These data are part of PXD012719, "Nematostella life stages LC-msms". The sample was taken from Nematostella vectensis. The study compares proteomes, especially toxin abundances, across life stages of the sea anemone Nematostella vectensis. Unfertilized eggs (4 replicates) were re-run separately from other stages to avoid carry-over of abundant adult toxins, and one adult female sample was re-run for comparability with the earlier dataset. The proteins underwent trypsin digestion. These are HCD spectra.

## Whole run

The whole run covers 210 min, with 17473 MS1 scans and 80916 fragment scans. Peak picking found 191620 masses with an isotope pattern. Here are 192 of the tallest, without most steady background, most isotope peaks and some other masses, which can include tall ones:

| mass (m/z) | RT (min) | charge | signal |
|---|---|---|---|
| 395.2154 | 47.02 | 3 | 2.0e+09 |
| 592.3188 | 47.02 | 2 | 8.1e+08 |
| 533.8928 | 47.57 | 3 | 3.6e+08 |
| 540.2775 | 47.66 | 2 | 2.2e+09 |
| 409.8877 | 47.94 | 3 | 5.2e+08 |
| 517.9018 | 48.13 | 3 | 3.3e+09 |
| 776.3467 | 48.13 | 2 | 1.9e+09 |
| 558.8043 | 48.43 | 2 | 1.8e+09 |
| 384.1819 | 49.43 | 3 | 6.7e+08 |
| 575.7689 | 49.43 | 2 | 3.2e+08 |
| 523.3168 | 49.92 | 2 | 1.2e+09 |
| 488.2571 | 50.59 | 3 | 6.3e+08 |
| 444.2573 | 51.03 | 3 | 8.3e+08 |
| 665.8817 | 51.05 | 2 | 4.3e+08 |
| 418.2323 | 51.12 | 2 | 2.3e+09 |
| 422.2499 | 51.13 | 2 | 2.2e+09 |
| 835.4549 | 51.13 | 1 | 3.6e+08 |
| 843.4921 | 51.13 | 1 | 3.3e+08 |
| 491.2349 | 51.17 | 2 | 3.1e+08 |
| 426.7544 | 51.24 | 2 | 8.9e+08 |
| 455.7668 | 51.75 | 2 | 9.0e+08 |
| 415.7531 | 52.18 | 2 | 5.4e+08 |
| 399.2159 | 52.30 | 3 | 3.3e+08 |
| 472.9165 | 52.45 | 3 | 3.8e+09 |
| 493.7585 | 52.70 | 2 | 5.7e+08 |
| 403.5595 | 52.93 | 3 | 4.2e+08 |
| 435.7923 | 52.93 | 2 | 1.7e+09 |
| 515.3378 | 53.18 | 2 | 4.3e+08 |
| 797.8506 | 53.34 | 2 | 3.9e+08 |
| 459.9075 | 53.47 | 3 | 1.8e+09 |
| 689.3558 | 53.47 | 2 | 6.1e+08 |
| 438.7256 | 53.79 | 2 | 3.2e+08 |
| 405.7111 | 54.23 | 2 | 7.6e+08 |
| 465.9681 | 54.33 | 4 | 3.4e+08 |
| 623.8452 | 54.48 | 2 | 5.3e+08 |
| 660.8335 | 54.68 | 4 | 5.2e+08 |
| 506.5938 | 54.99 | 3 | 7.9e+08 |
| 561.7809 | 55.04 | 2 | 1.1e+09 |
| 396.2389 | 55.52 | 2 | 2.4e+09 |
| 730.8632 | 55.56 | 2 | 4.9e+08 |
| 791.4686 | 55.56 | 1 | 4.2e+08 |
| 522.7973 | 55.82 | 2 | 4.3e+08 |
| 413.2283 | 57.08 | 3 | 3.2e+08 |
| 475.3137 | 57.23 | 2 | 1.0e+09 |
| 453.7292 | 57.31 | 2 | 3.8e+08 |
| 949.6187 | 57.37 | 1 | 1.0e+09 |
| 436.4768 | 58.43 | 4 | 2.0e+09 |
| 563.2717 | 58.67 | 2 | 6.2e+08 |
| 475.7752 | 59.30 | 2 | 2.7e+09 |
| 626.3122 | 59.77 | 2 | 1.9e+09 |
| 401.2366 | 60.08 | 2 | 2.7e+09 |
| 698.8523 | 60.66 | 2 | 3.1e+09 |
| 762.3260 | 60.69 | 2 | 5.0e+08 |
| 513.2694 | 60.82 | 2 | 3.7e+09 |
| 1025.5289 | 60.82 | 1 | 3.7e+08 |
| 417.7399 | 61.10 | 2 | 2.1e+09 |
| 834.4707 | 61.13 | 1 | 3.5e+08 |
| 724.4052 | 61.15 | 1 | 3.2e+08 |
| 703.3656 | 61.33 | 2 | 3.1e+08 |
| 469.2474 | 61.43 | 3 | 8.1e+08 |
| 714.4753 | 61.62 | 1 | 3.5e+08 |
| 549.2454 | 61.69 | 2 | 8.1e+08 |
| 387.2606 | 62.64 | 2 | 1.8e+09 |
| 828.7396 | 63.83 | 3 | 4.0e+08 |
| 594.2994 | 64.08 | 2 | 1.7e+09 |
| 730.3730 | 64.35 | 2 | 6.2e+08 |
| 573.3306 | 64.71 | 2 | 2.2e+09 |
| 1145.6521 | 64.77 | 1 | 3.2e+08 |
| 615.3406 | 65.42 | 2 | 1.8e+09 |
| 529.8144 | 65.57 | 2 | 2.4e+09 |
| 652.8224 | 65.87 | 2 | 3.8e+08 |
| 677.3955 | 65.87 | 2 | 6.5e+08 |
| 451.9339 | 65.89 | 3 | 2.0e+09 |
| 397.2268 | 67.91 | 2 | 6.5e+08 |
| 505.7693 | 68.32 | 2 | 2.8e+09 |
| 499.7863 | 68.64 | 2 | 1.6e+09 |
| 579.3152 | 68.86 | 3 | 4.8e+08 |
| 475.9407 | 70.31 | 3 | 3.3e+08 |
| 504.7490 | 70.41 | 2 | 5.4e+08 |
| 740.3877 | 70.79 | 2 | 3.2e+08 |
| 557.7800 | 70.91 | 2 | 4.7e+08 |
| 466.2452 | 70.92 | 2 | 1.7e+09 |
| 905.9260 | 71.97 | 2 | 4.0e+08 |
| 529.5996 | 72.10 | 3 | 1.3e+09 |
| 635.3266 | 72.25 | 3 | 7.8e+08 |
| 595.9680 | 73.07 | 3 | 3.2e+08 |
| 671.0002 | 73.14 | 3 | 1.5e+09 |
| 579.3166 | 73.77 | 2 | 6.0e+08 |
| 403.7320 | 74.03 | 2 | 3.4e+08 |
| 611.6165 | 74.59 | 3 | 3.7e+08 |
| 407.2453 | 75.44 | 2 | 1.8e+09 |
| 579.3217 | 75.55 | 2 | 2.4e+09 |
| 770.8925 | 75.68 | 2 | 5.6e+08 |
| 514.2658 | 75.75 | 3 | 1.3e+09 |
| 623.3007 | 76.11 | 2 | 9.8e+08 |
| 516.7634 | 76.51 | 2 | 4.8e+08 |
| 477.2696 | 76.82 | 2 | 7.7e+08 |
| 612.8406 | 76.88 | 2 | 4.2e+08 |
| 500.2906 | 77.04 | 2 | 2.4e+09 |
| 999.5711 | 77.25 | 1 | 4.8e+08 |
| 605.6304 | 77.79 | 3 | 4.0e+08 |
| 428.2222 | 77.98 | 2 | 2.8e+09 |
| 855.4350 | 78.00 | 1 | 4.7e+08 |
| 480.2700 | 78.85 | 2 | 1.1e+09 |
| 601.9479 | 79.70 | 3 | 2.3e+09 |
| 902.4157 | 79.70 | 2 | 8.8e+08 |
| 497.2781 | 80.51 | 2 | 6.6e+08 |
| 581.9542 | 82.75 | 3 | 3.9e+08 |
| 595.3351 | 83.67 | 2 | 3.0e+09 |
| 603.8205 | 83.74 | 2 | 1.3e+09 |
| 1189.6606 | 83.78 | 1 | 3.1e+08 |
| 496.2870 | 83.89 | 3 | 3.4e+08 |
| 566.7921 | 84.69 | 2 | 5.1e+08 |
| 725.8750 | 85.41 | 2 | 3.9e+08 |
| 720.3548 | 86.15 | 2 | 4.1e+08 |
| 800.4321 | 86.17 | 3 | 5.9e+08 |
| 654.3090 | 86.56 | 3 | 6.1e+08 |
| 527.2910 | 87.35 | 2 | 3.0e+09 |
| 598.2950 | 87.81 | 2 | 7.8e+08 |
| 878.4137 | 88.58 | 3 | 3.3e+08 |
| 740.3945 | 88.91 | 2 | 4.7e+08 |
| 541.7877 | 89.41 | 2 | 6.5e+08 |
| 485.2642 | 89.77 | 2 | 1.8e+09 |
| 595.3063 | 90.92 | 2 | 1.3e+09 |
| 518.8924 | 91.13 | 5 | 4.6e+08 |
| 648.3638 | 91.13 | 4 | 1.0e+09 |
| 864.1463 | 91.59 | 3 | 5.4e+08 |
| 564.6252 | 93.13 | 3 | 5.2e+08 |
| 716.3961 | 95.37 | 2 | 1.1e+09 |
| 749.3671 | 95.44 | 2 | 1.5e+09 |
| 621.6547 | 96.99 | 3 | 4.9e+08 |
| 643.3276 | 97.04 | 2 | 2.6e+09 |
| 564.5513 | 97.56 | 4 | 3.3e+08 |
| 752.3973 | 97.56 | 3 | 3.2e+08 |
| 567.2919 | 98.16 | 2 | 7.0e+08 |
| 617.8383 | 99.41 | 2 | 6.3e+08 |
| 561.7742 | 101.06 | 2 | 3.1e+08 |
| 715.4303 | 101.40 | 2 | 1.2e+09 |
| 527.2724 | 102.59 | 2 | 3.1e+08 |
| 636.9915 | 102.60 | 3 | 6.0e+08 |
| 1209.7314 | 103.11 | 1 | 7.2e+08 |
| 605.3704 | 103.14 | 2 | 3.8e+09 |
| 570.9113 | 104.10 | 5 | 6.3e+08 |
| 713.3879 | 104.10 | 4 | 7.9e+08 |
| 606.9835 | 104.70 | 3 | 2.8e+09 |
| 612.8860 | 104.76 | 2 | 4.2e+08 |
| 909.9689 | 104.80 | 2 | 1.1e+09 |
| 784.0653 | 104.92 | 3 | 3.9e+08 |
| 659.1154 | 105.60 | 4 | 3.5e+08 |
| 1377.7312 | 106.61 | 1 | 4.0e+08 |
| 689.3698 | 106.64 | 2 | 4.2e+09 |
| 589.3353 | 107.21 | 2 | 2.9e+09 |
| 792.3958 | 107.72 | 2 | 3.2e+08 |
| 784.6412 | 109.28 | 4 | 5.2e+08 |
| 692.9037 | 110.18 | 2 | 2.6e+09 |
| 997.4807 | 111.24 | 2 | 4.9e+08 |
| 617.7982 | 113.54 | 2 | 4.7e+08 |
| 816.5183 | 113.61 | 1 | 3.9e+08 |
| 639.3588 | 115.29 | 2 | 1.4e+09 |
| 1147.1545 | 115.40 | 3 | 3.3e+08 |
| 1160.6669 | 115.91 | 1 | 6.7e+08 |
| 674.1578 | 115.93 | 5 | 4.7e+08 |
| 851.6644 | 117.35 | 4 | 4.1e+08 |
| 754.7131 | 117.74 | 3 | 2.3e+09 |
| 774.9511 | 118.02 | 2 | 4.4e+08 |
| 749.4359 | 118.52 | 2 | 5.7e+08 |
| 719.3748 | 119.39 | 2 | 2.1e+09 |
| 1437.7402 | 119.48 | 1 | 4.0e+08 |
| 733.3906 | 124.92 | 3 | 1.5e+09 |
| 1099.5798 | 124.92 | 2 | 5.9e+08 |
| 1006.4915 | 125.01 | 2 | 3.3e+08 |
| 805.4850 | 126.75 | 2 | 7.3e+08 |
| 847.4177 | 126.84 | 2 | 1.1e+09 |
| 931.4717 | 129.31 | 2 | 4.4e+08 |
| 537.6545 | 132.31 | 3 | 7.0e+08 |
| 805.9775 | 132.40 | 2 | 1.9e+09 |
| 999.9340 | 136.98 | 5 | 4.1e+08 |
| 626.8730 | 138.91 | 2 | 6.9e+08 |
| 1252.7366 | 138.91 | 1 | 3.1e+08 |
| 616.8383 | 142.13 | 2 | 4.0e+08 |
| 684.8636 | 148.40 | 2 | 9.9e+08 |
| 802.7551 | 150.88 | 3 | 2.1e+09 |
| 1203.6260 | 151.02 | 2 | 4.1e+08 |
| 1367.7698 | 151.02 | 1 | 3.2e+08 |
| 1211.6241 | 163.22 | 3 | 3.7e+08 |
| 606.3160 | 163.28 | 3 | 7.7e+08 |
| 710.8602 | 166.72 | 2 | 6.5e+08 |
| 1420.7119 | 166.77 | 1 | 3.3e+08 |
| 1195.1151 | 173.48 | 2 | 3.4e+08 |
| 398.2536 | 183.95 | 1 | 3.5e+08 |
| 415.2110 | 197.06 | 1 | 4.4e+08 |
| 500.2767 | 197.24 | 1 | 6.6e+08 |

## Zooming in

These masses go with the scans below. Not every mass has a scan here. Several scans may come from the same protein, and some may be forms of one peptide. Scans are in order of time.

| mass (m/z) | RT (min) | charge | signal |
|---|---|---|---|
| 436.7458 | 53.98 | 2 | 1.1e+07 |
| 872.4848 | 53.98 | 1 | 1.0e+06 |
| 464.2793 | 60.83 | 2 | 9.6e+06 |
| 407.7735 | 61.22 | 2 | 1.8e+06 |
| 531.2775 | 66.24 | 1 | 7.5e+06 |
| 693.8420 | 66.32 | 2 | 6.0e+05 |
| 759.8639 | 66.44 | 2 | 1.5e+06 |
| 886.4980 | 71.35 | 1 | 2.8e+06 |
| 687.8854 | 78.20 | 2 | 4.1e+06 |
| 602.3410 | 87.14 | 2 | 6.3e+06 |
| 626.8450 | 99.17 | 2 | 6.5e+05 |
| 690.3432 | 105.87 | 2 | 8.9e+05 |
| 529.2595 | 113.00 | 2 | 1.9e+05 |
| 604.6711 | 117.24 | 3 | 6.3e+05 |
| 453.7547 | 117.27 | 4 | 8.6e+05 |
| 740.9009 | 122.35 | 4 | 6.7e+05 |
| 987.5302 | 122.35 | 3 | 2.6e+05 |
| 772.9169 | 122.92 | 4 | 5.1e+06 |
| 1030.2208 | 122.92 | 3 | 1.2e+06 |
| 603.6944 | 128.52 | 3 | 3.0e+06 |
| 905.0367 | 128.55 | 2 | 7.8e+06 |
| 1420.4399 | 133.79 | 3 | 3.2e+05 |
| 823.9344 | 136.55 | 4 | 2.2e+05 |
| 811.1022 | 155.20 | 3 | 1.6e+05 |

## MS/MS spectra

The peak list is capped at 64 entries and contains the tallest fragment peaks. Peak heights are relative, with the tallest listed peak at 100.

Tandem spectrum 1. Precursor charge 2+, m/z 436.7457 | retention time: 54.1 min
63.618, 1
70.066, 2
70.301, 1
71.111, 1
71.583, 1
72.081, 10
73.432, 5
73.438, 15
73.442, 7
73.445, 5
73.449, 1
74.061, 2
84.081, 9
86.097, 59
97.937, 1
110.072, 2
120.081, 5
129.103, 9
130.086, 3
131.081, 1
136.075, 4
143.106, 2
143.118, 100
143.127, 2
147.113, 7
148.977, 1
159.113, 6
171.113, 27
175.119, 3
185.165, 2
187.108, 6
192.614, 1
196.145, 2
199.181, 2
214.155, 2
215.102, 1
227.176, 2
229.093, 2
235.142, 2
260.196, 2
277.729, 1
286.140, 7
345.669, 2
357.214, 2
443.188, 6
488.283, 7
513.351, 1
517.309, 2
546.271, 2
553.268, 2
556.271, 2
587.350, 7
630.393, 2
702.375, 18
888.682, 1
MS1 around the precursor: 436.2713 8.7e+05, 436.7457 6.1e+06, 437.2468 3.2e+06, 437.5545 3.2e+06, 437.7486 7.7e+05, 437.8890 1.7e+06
Fragment annotation:
147.113 y1
260.196 y2
488.283 y4
587.350 y5
702.375 y6
171.113 b2
286.140 b3
129.103 y1-H2O
130.086 y1-NH3
357.214 y3-NH3
143.118 a2
187.108 DV-CO internal
215.102 DV internal
229.093 NN internal
443.188 DVNN internal
72.081 immonium V
84.081 immonium K-NH3
86.097 immonium L/I
Proposed peptides:
- GLDVNNIK | near certain
Source protein: Malate dehydrogenase (NEMVEDRAFT_v1g248519, A7T1J0)

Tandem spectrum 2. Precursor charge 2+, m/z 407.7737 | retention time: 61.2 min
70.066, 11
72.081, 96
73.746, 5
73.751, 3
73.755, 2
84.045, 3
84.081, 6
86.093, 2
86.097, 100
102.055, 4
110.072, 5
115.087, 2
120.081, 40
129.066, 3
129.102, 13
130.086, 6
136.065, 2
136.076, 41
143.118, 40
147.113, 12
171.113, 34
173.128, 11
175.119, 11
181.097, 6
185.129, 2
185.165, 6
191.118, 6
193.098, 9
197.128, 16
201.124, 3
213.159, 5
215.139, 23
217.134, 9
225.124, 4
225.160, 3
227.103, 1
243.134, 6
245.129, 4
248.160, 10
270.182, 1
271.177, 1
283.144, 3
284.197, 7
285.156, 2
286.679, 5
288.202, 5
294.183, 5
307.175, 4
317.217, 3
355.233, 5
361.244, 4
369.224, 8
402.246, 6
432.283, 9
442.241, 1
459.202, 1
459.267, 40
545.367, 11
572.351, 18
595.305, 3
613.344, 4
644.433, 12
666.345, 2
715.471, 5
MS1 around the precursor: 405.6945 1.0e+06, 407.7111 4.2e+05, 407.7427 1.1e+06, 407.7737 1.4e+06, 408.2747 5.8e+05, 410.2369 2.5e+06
Fragment annotation:
147.113 y1
248.160 y2
361.244 y3
432.283 y4
545.367 y5
644.433 y6
715.471 y7
171.113 b2
270.182 b3
129.102 y1-H2O
130.086 y1-NH3
143.118 a2
185.129 IA internal
185.165 VI-CO internal
197.128 LT-H2O internal
213.159 VI internal
215.139 LT internal
284.197 AVI internal
355.233 AVIA internal
72.081 immonium V
84.081 immonium K-NH3
86.097 immonium L/I
Proposed peptides:
- VAVIALTK | near certain
Source protein: carbonyl reductase (NADPH) (NEMVEDRAFT_v1g238099, A7RGK5)

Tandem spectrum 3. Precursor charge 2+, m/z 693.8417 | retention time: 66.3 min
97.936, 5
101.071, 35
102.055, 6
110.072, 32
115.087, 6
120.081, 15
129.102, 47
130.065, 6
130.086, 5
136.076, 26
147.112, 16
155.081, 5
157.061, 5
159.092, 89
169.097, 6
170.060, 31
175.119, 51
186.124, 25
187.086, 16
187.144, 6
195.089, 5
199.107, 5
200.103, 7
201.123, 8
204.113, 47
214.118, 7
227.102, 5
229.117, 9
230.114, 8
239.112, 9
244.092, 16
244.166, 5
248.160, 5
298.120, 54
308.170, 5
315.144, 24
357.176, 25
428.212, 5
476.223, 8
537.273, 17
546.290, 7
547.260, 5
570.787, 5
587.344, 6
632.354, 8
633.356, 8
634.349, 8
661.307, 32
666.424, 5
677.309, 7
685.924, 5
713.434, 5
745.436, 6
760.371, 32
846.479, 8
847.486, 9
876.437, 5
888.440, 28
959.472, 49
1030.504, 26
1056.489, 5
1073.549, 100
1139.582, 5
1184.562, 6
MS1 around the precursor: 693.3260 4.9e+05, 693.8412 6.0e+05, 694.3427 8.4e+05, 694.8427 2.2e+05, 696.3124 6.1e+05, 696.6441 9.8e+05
Fragment annotation:
175.119 y1
476.223 y3
547.260 y4
661.307 y5
760.371 y6
888.440 y7
959.472 y8
1030.504 y9
229.117 b2
357.176 b3
428.212 b4
570.787 y10-H2O 2+
201.123 a2
101.071 immonium Q
159.092 immonium W
Proposed peptides:
- LDQAAQVNAWDR | near certain
Source protein: Nucleoporin NSP1-like C-terminal domain-containing protein (NEMVEDRAFT_v1g233147, A7SFN3)

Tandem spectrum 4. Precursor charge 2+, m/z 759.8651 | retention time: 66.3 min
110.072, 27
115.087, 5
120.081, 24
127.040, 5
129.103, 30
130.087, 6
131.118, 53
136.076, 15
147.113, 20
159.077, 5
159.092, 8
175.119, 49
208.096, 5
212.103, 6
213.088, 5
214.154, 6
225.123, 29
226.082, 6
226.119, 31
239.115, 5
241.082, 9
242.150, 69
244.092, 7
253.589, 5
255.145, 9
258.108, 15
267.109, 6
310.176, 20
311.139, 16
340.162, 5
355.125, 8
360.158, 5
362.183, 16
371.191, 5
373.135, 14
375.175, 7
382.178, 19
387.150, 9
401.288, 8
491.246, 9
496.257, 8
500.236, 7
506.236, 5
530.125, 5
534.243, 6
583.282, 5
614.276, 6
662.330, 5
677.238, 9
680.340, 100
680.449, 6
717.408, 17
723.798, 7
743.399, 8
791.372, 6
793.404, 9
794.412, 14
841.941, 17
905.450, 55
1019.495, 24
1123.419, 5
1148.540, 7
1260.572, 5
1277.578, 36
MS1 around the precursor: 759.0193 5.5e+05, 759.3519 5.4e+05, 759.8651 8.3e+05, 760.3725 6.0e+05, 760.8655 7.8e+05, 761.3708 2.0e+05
Fragment annotation:
147.113 y1
310.176 y2
496.257 y3
583.282 y4
680.340 y5
905.450 y7
1019.495 y8
1148.540 y9
1277.578 y10
242.150 b2
371.191 b3
500.236 b4
614.276 b5
129.103 y1-H2O
130.087 y1-NH3
662.330 y5-H2O
791.372 y6-NH3
225.123 b2-NH3
214.154 a2
212.103 NP internal
226.082 EN-H2O internal
226.119 PQ internal
244.092 EN internal
258.108 QE internal
340.162 NPQ internal
355.125 EEN-H2O internal
373.135 EEN internal
387.150 QEE internal
136.076 immonium Y
159.092 immonium W
Proposed peptides:
- LQEENPQPSWYK | near certain
Source protein: Probable ethanolamine kinase (etnk, A7SK27)

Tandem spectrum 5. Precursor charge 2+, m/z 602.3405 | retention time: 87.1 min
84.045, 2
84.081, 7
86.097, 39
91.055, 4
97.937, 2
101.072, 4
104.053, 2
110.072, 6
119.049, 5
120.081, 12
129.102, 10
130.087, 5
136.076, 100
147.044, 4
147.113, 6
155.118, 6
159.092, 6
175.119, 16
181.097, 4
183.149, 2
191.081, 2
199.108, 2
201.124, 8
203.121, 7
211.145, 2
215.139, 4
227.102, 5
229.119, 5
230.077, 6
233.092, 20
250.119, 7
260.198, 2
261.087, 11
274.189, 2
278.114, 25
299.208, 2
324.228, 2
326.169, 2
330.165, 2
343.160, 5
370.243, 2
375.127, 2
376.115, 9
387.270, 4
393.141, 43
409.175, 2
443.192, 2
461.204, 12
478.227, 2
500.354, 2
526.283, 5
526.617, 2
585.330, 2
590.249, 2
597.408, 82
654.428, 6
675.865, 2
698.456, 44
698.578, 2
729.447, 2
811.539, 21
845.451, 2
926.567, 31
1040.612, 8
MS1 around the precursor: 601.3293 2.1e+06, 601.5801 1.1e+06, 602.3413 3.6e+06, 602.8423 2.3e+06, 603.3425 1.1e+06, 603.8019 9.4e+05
Fragment annotation:
147.113 y1
260.198 y2
926.567 y8
1040.612 y9
278.114 b2
129.102 y1-H2O
130.087 y1-NH3
261.087 b2-NH3
250.119 a2
324.228 LPI internal
84.045 immonium Q-NH3
84.081 immonium K-NH3
86.097 immonium L/I
101.072 immonium Q
136.076 immonium Y
Proposed peptides:
- YNQNLPITLK | long shot
Source protein: Uncharacterized protein (NEMVEDRAFT_v1g194103, A7SVW9), if the peptide is right

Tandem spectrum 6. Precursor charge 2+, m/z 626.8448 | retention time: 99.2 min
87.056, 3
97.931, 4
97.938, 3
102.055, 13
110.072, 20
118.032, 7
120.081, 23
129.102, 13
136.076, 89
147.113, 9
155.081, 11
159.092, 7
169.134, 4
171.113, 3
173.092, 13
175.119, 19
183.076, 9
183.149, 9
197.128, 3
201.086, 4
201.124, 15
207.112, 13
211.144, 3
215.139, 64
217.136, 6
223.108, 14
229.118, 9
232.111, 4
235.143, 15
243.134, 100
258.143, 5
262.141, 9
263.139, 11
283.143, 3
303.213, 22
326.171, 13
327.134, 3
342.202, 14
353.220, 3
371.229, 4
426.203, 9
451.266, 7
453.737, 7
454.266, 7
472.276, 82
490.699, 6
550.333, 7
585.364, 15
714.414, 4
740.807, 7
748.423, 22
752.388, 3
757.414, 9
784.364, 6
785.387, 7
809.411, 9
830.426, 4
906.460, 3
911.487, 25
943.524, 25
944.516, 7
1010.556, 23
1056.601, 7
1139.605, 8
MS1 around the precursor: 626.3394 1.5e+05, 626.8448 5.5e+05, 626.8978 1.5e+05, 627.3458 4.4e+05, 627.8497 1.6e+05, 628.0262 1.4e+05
Fragment annotation:
147.113 y1
262.141 y2
472.276 y4
585.364 y5
748.423 y6
911.487 y7
1010.556 y8
1139.605 y9
243.134 b2
342.202 b3
129.102 y1-H2O
454.266 y4-H2O
215.139 a2
183.149 LP-CO internal
201.124 EV-CO internal
211.144 LP internal
229.118 EV internal
235.143 VY-CO internal
263.139 VY internal
326.171 PLD internal
327.134 YY internal
426.203 VYY internal
102.055 immonium E
136.076 immonium Y
Proposed peptides:
- IEVYYLPLDK | near certain
Source protein: Uridine diphosphate glucose pyrophosphatase NUDT14 (NEMVEDRAFT_v1g170741, A7SHP4)

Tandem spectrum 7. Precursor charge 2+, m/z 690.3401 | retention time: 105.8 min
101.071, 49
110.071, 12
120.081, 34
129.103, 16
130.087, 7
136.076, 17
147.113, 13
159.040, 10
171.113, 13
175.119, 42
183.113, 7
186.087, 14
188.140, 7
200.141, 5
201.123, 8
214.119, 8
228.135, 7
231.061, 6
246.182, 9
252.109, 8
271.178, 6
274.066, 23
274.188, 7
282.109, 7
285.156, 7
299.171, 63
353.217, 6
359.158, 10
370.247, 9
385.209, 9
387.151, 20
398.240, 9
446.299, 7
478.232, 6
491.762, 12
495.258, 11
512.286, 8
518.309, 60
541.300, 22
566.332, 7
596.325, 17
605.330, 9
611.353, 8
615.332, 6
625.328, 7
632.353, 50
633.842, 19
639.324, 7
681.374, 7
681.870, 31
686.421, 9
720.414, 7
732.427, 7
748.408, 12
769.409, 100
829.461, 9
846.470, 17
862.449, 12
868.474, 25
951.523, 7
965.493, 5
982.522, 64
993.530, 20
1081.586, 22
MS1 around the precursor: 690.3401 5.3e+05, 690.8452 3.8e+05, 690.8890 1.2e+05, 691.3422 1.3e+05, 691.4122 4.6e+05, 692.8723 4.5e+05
Fragment annotation:
147.113 y1
246.182 y2
446.299 y4
732.427 y7
846.470 y8
993.530 y9
159.040 b1
274.066 b2
387.151 b3
129.103 y1-H2O
130.087 y1-NH3
359.158 a3
120.081 immonium F
Proposed peptides:
- [+43.0058]-DDLFNTNASIVK | likely
Source protein: Malate dehydrogenase (NEMVEDRAFT_v1g248519, A7T1J0), if the peptide is right

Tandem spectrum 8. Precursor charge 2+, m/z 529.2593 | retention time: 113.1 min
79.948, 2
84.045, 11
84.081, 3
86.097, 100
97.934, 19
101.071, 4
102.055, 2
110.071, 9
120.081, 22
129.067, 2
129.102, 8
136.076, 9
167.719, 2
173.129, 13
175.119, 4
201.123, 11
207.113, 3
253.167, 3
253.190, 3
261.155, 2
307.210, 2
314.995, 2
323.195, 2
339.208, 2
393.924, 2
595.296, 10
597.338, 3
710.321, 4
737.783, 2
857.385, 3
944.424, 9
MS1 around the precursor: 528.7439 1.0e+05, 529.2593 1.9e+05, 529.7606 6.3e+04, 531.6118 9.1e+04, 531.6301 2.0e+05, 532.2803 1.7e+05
Fragment annotation:
175.119 y1
595.296 y4
710.321 y5
857.385 y6
944.424 y7
201.123 b2
173.129 a2
86.097 immonium L/I
120.081 immonium F
Proposed peptides:
- ISFDSWFR | near certain
Source protein: GDP-fucose protein O-fucosyltransferase 1 (NEMVEDRAFT_v1g124761, A7SNE9)

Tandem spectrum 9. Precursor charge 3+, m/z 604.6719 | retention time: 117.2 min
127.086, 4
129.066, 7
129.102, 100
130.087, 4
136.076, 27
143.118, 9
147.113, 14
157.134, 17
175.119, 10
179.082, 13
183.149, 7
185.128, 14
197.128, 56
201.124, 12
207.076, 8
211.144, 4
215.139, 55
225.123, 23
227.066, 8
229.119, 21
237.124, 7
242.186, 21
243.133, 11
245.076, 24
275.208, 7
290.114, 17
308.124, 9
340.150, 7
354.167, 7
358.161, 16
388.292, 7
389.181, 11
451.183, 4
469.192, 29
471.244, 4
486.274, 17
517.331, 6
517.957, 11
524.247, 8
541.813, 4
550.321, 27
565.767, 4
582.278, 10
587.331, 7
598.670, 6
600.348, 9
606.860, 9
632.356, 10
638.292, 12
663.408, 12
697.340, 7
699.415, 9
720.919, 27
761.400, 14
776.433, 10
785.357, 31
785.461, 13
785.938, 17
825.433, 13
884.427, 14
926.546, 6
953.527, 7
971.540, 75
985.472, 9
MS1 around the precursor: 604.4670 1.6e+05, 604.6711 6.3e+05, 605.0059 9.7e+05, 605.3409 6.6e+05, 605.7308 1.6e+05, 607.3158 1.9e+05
Fragment annotation:
147.113 y1
275.208 y2
388.292 y3
517.331 y4
632.356 y5
761.400 y6
971.540 y8
486.274 y8 2+
550.321 y9 2+
606.860 y10 2+
663.408 y11 2+
720.919 y12 2+
243.133 b2
129.102 y1-H2O
130.087 y1-NH3
953.527 y8-H2O
541.813 y9-NH3 2+
776.433 y13-H2O 2+
225.123 b2-H2O
354.167 b3-H2O
469.192 b4-H2O
582.278 b5-H2O
215.139 a2
598.670 p-H2O 3+
340.150 LED-H2O internal
358.161 LED internal
471.244 LEDL internal
697.340 PLEDEL internal
Proposed peptides:
- ELEDLLKPLEDELKK | near certain
Source protein: Nucleoporin NSP1-like C-terminal domain-containing protein (NEMVEDRAFT_v1g233147, A7SFN3)

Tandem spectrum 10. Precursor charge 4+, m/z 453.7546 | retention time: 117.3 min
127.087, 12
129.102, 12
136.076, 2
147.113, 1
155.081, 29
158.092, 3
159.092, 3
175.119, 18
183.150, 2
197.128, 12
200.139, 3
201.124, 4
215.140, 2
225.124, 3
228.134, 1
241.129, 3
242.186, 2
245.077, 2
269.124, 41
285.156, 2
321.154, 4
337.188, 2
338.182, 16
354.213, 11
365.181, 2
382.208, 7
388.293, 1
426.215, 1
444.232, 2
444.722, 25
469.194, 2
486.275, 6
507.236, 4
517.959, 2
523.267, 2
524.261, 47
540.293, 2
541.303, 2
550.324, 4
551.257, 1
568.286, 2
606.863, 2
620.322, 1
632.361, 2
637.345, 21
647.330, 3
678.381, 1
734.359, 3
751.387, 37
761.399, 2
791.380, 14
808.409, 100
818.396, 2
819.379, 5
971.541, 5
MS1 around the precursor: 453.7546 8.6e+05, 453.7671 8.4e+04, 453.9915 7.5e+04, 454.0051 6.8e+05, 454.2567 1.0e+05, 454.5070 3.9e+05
Same neutral mass as scan 9, at another charge and at about the same time. The peaks in common include that scan's y1, y3, y5, y6, y8, y8 2+, y9 2+ and y10 2+.
Fragment annotation:
147.113 y1
388.293 y3
632.361 y5
761.399 y6
971.541 y8
486.275 y8 2+
550.324 y9 2+
606.863 y10 2+
129.102 y1-H2O
225.124 b2-H2O
469.194 b4-H2O
215.140 a2
Proposed peptides:
- ELEDLLKPLEDELKK | very likely
Source protein: Nucleoporin NSP1-like C-terminal domain-containing protein (NEMVEDRAFT_v1g233147, A7SFN3)

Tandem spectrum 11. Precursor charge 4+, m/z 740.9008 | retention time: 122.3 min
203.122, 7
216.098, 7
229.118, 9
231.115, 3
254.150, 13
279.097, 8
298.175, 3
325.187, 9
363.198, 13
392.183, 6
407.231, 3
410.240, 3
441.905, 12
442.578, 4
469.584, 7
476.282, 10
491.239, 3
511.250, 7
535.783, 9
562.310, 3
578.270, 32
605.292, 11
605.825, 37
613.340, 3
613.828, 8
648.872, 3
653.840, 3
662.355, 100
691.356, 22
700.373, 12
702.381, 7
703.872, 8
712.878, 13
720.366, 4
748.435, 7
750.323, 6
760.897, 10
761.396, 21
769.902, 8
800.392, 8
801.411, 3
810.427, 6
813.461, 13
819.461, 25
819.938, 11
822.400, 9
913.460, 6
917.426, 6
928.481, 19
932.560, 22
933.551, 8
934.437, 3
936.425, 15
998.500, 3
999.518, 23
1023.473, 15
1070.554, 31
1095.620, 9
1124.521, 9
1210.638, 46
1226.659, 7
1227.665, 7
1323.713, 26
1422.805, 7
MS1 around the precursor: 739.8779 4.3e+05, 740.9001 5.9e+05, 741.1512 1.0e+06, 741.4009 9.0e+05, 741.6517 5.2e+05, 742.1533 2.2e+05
Fragment annotation:
363.198 y3
476.282 y4
613.340 y5
700.373 y6
813.461 y7
407.231 y7 2+
928.481 y8
999.518 y9
1070.554 y10
535.783 y10 2+
1226.659 y12
613.828 y12 2+
662.355 y13 2+
441.905 y13 3+
712.878 y14 2+
769.902 y15 2+
298.175 b3
748.435 b7
819.461 b8
410.240 b8 2+
932.560 b9
1095.620 b10
1210.638 b11
605.825 b11 2+
1323.713 b12
1422.805 b13
653.840 y13-NH3 2+
703.872 y14-H2O 2+
760.897 y15-H2O 2+
761.396 y15-NH3 2+
216.098 NT internal
229.118 DI internal
254.150 PGV internal
279.097 YD internal
325.187 PGVA internal
392.183 LYD internal
511.250 PGVAAD internal
1227.665 y12 isotope
Proposed peptides:
- SPLISHLALYDIVNTPGVAADLSHISTR | near certain
Source protein: Malate dehydrogenase (NEMVEDRAFT_v1g248519, A7T1J0)

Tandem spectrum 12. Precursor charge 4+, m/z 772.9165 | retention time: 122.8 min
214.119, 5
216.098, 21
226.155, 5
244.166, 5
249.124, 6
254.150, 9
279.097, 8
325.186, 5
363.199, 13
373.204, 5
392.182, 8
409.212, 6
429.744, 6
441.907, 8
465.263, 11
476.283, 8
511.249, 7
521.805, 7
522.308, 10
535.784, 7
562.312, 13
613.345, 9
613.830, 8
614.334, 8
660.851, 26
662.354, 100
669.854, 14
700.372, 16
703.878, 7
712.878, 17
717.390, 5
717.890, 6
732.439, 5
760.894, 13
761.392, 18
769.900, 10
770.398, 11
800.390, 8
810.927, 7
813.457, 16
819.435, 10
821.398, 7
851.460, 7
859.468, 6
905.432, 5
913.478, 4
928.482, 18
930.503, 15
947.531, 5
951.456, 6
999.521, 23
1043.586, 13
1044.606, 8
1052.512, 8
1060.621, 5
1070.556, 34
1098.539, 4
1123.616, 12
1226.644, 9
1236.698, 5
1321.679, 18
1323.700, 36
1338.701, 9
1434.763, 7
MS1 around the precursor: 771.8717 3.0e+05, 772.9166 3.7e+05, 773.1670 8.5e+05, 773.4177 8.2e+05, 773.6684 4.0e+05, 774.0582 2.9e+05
Against scan 11, the neutral mass is about 128.06 Da heavier. Shared peaks include that scan's y10, y10 2+, y12, y12 2+, y13 2+, y13 3+, y14 2+ and y15 2+. Shifted by that mass, divided by the ion's charge: scan 11's b8 to 947.531 (b9 here), b9 to 1060.621 (b10 here), b11 to 1338.701 (b12 here), b11 2+ to 669.854 (b12 2+ here).
Fragment annotation:
363.199 y3
476.283 y4
613.345 y5
700.372 y6
813.457 y7
928.482 y8
999.521 y9
1070.556 y10
535.784 y10 2+
1226.644 y12
613.830 y12 2+
1323.700 y13
662.354 y13 2+
441.907 y13 3+
712.878 y14 2+
769.900 y15 2+
819.435 y16 2+
216.098 b2
947.531 b9
1060.621 b10
1338.701 b12
669.854 b12 2+
703.878 y14-H2O 2+
760.894 y15-H2O 2+
761.392 y15-NH3 2+
810.927 y16-NH3 2+
409.212 b4-NH3
373.204 b7-H2O 2+
859.468 b8-NH3
429.744 b8-H2O 2+
930.503 b9-NH3
465.263 b9-H2O 2+
1043.586 b10-NH3
521.805 b10-H2O 2+
1321.679 b12-NH3
660.851 b12-H2O 2+
1434.763 b13-NH3
717.390 b13-H2O 2+
717.890 b13-NH3 2+
214.119 VN internal
254.150 PGV internal
279.097 YD internal
325.186 PGVA internal
392.182 LYD internal
511.249 PGVAAD internal
614.334 y12 2+ isotope
770.398 y15 2+ isotope
Proposed peptides:
- QSPLISHLALYDIVNTPGVAADLSHISTR | near certain
Source protein: Malate dehydrogenase (NEMVEDRAFT_v1g248519, A7T1J0)

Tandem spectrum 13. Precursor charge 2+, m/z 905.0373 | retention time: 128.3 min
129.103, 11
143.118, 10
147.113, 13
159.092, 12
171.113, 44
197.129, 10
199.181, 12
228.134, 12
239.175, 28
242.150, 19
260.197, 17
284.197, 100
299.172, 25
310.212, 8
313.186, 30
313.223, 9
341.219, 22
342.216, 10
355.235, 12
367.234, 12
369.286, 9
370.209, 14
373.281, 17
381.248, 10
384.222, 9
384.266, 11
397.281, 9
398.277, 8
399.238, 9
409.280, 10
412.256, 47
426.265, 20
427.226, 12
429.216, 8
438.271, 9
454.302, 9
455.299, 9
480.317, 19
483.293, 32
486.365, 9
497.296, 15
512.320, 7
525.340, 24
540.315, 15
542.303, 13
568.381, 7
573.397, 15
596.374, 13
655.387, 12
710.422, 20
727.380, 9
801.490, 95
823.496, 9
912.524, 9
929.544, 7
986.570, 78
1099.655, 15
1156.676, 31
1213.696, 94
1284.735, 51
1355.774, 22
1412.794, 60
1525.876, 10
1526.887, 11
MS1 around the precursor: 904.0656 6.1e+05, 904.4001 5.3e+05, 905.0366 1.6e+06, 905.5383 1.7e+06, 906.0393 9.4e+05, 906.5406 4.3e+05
Fragment annotation:
147.113 y1
260.197 y2
373.281 y3
486.365 y4
573.397 y5
801.490 y7
929.544 y8
986.570 y9
1099.655 y10
1156.676 y11
1213.696 y12
1284.735 y13
1355.774 y14
1412.794 y15
1525.876 y16
171.113 b2
284.197 b3
397.281 b4
454.302 b5
525.340 b6
596.374 b7
710.422 b9
823.496 b10
129.103 y1-H2O
912.524 y8-NH3
143.118 a2
369.286 a4
568.381 a7
228.134 GGI internal
242.150 LGA internal
299.172 IGQ internal
313.186 LGAA internal
355.235 AILG internal
429.216 PMSL internal
542.303 PMSLL internal
655.387 PMSLLL internal
1526.887 y16 isotope
Proposed peptides:
- VAILGAAGGIGQPMSLLLK | near certain
Source protein: Malate dehydrogenase (NEMVEDRAFT_v1g248519, A7T1J0)

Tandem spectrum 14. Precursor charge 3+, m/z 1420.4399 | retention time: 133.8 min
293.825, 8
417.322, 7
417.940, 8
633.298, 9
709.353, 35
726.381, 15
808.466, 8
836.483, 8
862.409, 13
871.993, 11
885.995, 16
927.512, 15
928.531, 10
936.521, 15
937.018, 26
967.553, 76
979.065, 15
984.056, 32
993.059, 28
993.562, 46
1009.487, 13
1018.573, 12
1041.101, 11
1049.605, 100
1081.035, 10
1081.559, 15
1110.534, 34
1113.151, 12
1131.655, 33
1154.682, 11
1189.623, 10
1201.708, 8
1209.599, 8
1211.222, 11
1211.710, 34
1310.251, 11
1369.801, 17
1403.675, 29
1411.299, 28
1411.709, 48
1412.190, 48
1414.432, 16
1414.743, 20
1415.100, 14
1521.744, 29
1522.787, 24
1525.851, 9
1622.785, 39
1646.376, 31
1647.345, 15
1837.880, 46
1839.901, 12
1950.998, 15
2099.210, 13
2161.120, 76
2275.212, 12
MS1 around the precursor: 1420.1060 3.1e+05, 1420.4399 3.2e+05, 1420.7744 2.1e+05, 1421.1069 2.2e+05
Fragment annotation:
633.298 y5
862.409 y7
1009.487 y8
1110.534 y9
1209.599 y10
1521.744 y13
1622.785 y14
1837.880 y16
1950.998 y17
2161.120 y19
1081.035 y19 2+
1646.376 y31 2+
726.381 b7
967.553 b9
885.995 b18 2+
936.521 b19 2+
993.059 b20 2+
1049.605 b21 2+
1154.682 b23 2+
1211.222 b24 2+
1403.675 y12-NH3
709.353 b7-NH3
927.512 b19-H2O 2+
984.056 b20-H2O 2+
1041.101 b21-NH3 2+
1310.251 b26-NH3 2+
1411.299 b28-NH3 2+
1414.432 p-NH3 3+
937.018 b19 2+ isotope
993.562 b20 2+ isotope
Proposed peptides:
- GLDVNNIKIPVIGGHSGVTILPLLSQTTPNVTFTQDELEK as its M+1 isotope | very likely
Source protein: Malate dehydrogenase (NEMVEDRAFT_v1g248519, A7T1J0)

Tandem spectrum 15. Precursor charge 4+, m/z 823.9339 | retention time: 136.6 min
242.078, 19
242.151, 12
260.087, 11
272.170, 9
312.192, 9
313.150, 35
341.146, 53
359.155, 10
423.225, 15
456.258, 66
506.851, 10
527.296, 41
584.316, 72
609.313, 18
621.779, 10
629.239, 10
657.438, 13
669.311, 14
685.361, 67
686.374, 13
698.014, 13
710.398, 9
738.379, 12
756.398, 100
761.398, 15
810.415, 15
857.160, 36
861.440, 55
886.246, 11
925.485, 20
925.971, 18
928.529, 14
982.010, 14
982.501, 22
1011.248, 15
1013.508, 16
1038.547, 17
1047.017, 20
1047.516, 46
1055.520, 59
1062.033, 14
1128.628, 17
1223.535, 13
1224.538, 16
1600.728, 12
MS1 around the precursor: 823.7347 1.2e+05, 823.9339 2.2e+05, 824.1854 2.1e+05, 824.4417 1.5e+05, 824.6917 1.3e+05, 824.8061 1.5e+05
Fragment annotation:
657.438 y6
1128.628 y11
761.398 y14 2+
861.440 y16 2+
925.485 y17 2+
982.010 y18 2+
1038.547 y19 2+
1047.516 b9
609.313 b11 2+
527.296 y10-H2O 2+
242.151 ALG internal
Proposed peptides:
- VVGNKWEAYLGLLQAEYTEGDALDALGLKR | very likely
Source protein: DNA-directed RNA polymerases I, II, and III subunit RPABC5 (NEMVEDRAFT_v1g171933, A7SLP4)

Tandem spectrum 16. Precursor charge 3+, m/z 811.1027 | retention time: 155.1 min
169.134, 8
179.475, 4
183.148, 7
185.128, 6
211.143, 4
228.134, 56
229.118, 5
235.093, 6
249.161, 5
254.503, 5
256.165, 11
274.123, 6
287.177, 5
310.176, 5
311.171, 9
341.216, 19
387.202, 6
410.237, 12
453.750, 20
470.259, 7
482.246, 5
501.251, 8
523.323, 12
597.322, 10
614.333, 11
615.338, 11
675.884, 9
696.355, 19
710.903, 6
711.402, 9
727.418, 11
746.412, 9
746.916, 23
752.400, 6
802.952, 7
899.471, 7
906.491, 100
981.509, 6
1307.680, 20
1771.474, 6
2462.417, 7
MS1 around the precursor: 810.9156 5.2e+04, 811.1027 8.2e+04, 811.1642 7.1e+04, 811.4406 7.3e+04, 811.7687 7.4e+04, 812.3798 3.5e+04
Fragment annotation:
310.176 y2
696.355 y6
906.491 y8
453.750 y8 2+
597.322 y11 2+
1307.680 y12
752.400 y14 2+
228.134 b2
341.216 b3
501.251 b4
614.333 b5
727.418 b6
183.148 PI-CO internal
185.128 IA internal
211.143 PI internal
229.118 EV internal
274.123 IC[+57.0215] internal
311.171 NPV internal
387.202 IIC[+57.0215] internal
Proposed peptides:
- [+43.0058]-AIIC[+57.0215]IISNPVNSTVPIASEVYK | very likely
Source protein: Malate dehydrogenase (NEMVEDRAFT_v1g248519, A7T1J0)

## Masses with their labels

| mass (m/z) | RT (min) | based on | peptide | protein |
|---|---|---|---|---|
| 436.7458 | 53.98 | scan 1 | GLDVNNIK | Malate dehydrogenase (A7T1J0) |
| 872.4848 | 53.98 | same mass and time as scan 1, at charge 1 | GLDVNNIK | Malate dehydrogenase (A7T1J0) |
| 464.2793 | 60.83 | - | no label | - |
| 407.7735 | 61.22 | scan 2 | VAVIALTK | carbonyl reductase (NADPH) (A7RGK5) |
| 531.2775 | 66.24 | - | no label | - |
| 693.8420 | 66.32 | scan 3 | LDQAAQVNAWDR | Nucleoporin NSP1-like C-terminal domain-containing protein (A7SFN3) |
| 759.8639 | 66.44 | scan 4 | LQEENPQPSWYK | etnk |
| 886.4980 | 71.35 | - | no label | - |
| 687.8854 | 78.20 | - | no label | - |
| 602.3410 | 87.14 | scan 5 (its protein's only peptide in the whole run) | YNQNLPITLK (only a guess) | Uncharacterized protein (A7SVW9), if the peptide is right (rests on one peptide) |
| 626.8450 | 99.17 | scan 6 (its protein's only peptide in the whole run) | IEVYYLPLDK | Uridine diphosphate glucose pyrophosphatase NUDT14 (A7SHP4) (rests on one peptide) |
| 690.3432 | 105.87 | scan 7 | [+43.0058]-DDLFNTNASIVK (uncertain) | Malate dehydrogenase (A7T1J0), if the peptide is right |
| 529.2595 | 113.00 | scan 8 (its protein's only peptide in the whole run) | ISFDSWFR | GDP-fucose protein O-fucosyltransferase 1 (A7SNE9) (rests on one peptide) |
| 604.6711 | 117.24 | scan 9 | ELEDLLKPLEDELKK | Nucleoporin NSP1-like C-terminal domain-containing protein (A7SFN3) |
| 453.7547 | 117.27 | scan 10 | ELEDLLKPLEDELKK | Nucleoporin NSP1-like C-terminal domain-containing protein (A7SFN3) |
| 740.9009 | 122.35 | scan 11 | SPLISHLALYDIVNTPGVAADLSHISTR | Malate dehydrogenase (A7T1J0) |
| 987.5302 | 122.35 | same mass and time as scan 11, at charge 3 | SPLISHLALYDIVNTPGVAADLSHISTR | Malate dehydrogenase (A7T1J0) |
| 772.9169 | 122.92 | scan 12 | QSPLISHLALYDIVNTPGVAADLSHISTR | Malate dehydrogenase (A7T1J0) |
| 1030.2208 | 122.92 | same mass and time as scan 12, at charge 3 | QSPLISHLALYDIVNTPGVAADLSHISTR | Malate dehydrogenase (A7T1J0) |
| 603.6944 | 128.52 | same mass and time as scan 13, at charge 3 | VAILGAAGGIGQPMSLLLK | Malate dehydrogenase (A7T1J0) |
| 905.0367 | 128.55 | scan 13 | VAILGAAGGIGQPMSLLLK | Malate dehydrogenase (A7T1J0) |
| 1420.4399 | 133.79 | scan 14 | GLDVNNIKIPVIGGHSGVTILPLLSQTTPNVTFTQDELEK as its M+1 isotope | Malate dehydrogenase (A7T1J0) |
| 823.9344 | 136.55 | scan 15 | VVGNKWEAYLGLLQAEYTEGDALDALGLKR | DNA-directed RNA polymerases I, II, and III subunit RPABC5 (A7SLP4) |
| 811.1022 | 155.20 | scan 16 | [+43.0058]-AIIC[+57.0215]IISNPVNSTVPIASEVYK | Malate dehydrogenase (A7T1J0) |

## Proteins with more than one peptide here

- Scans 1, 11, 12, 13, 14 and 16: 6 peptides of Malate dehydrogenase (NEMVEDRAFT_v1g248519, A7T1J0). These scans cover residues 32-79, 140-161 and 191-230 of its 341 residues. Scan 7 may belong here too.
- Scans 3, 9 and 10: 2 peptides of Nucleoporin NSP1-like C-terminal domain-containing protein (NEMVEDRAFT_v1g233147, A7SFN3). These scans cover residues 321-332 and 371-385 of its 493 residues.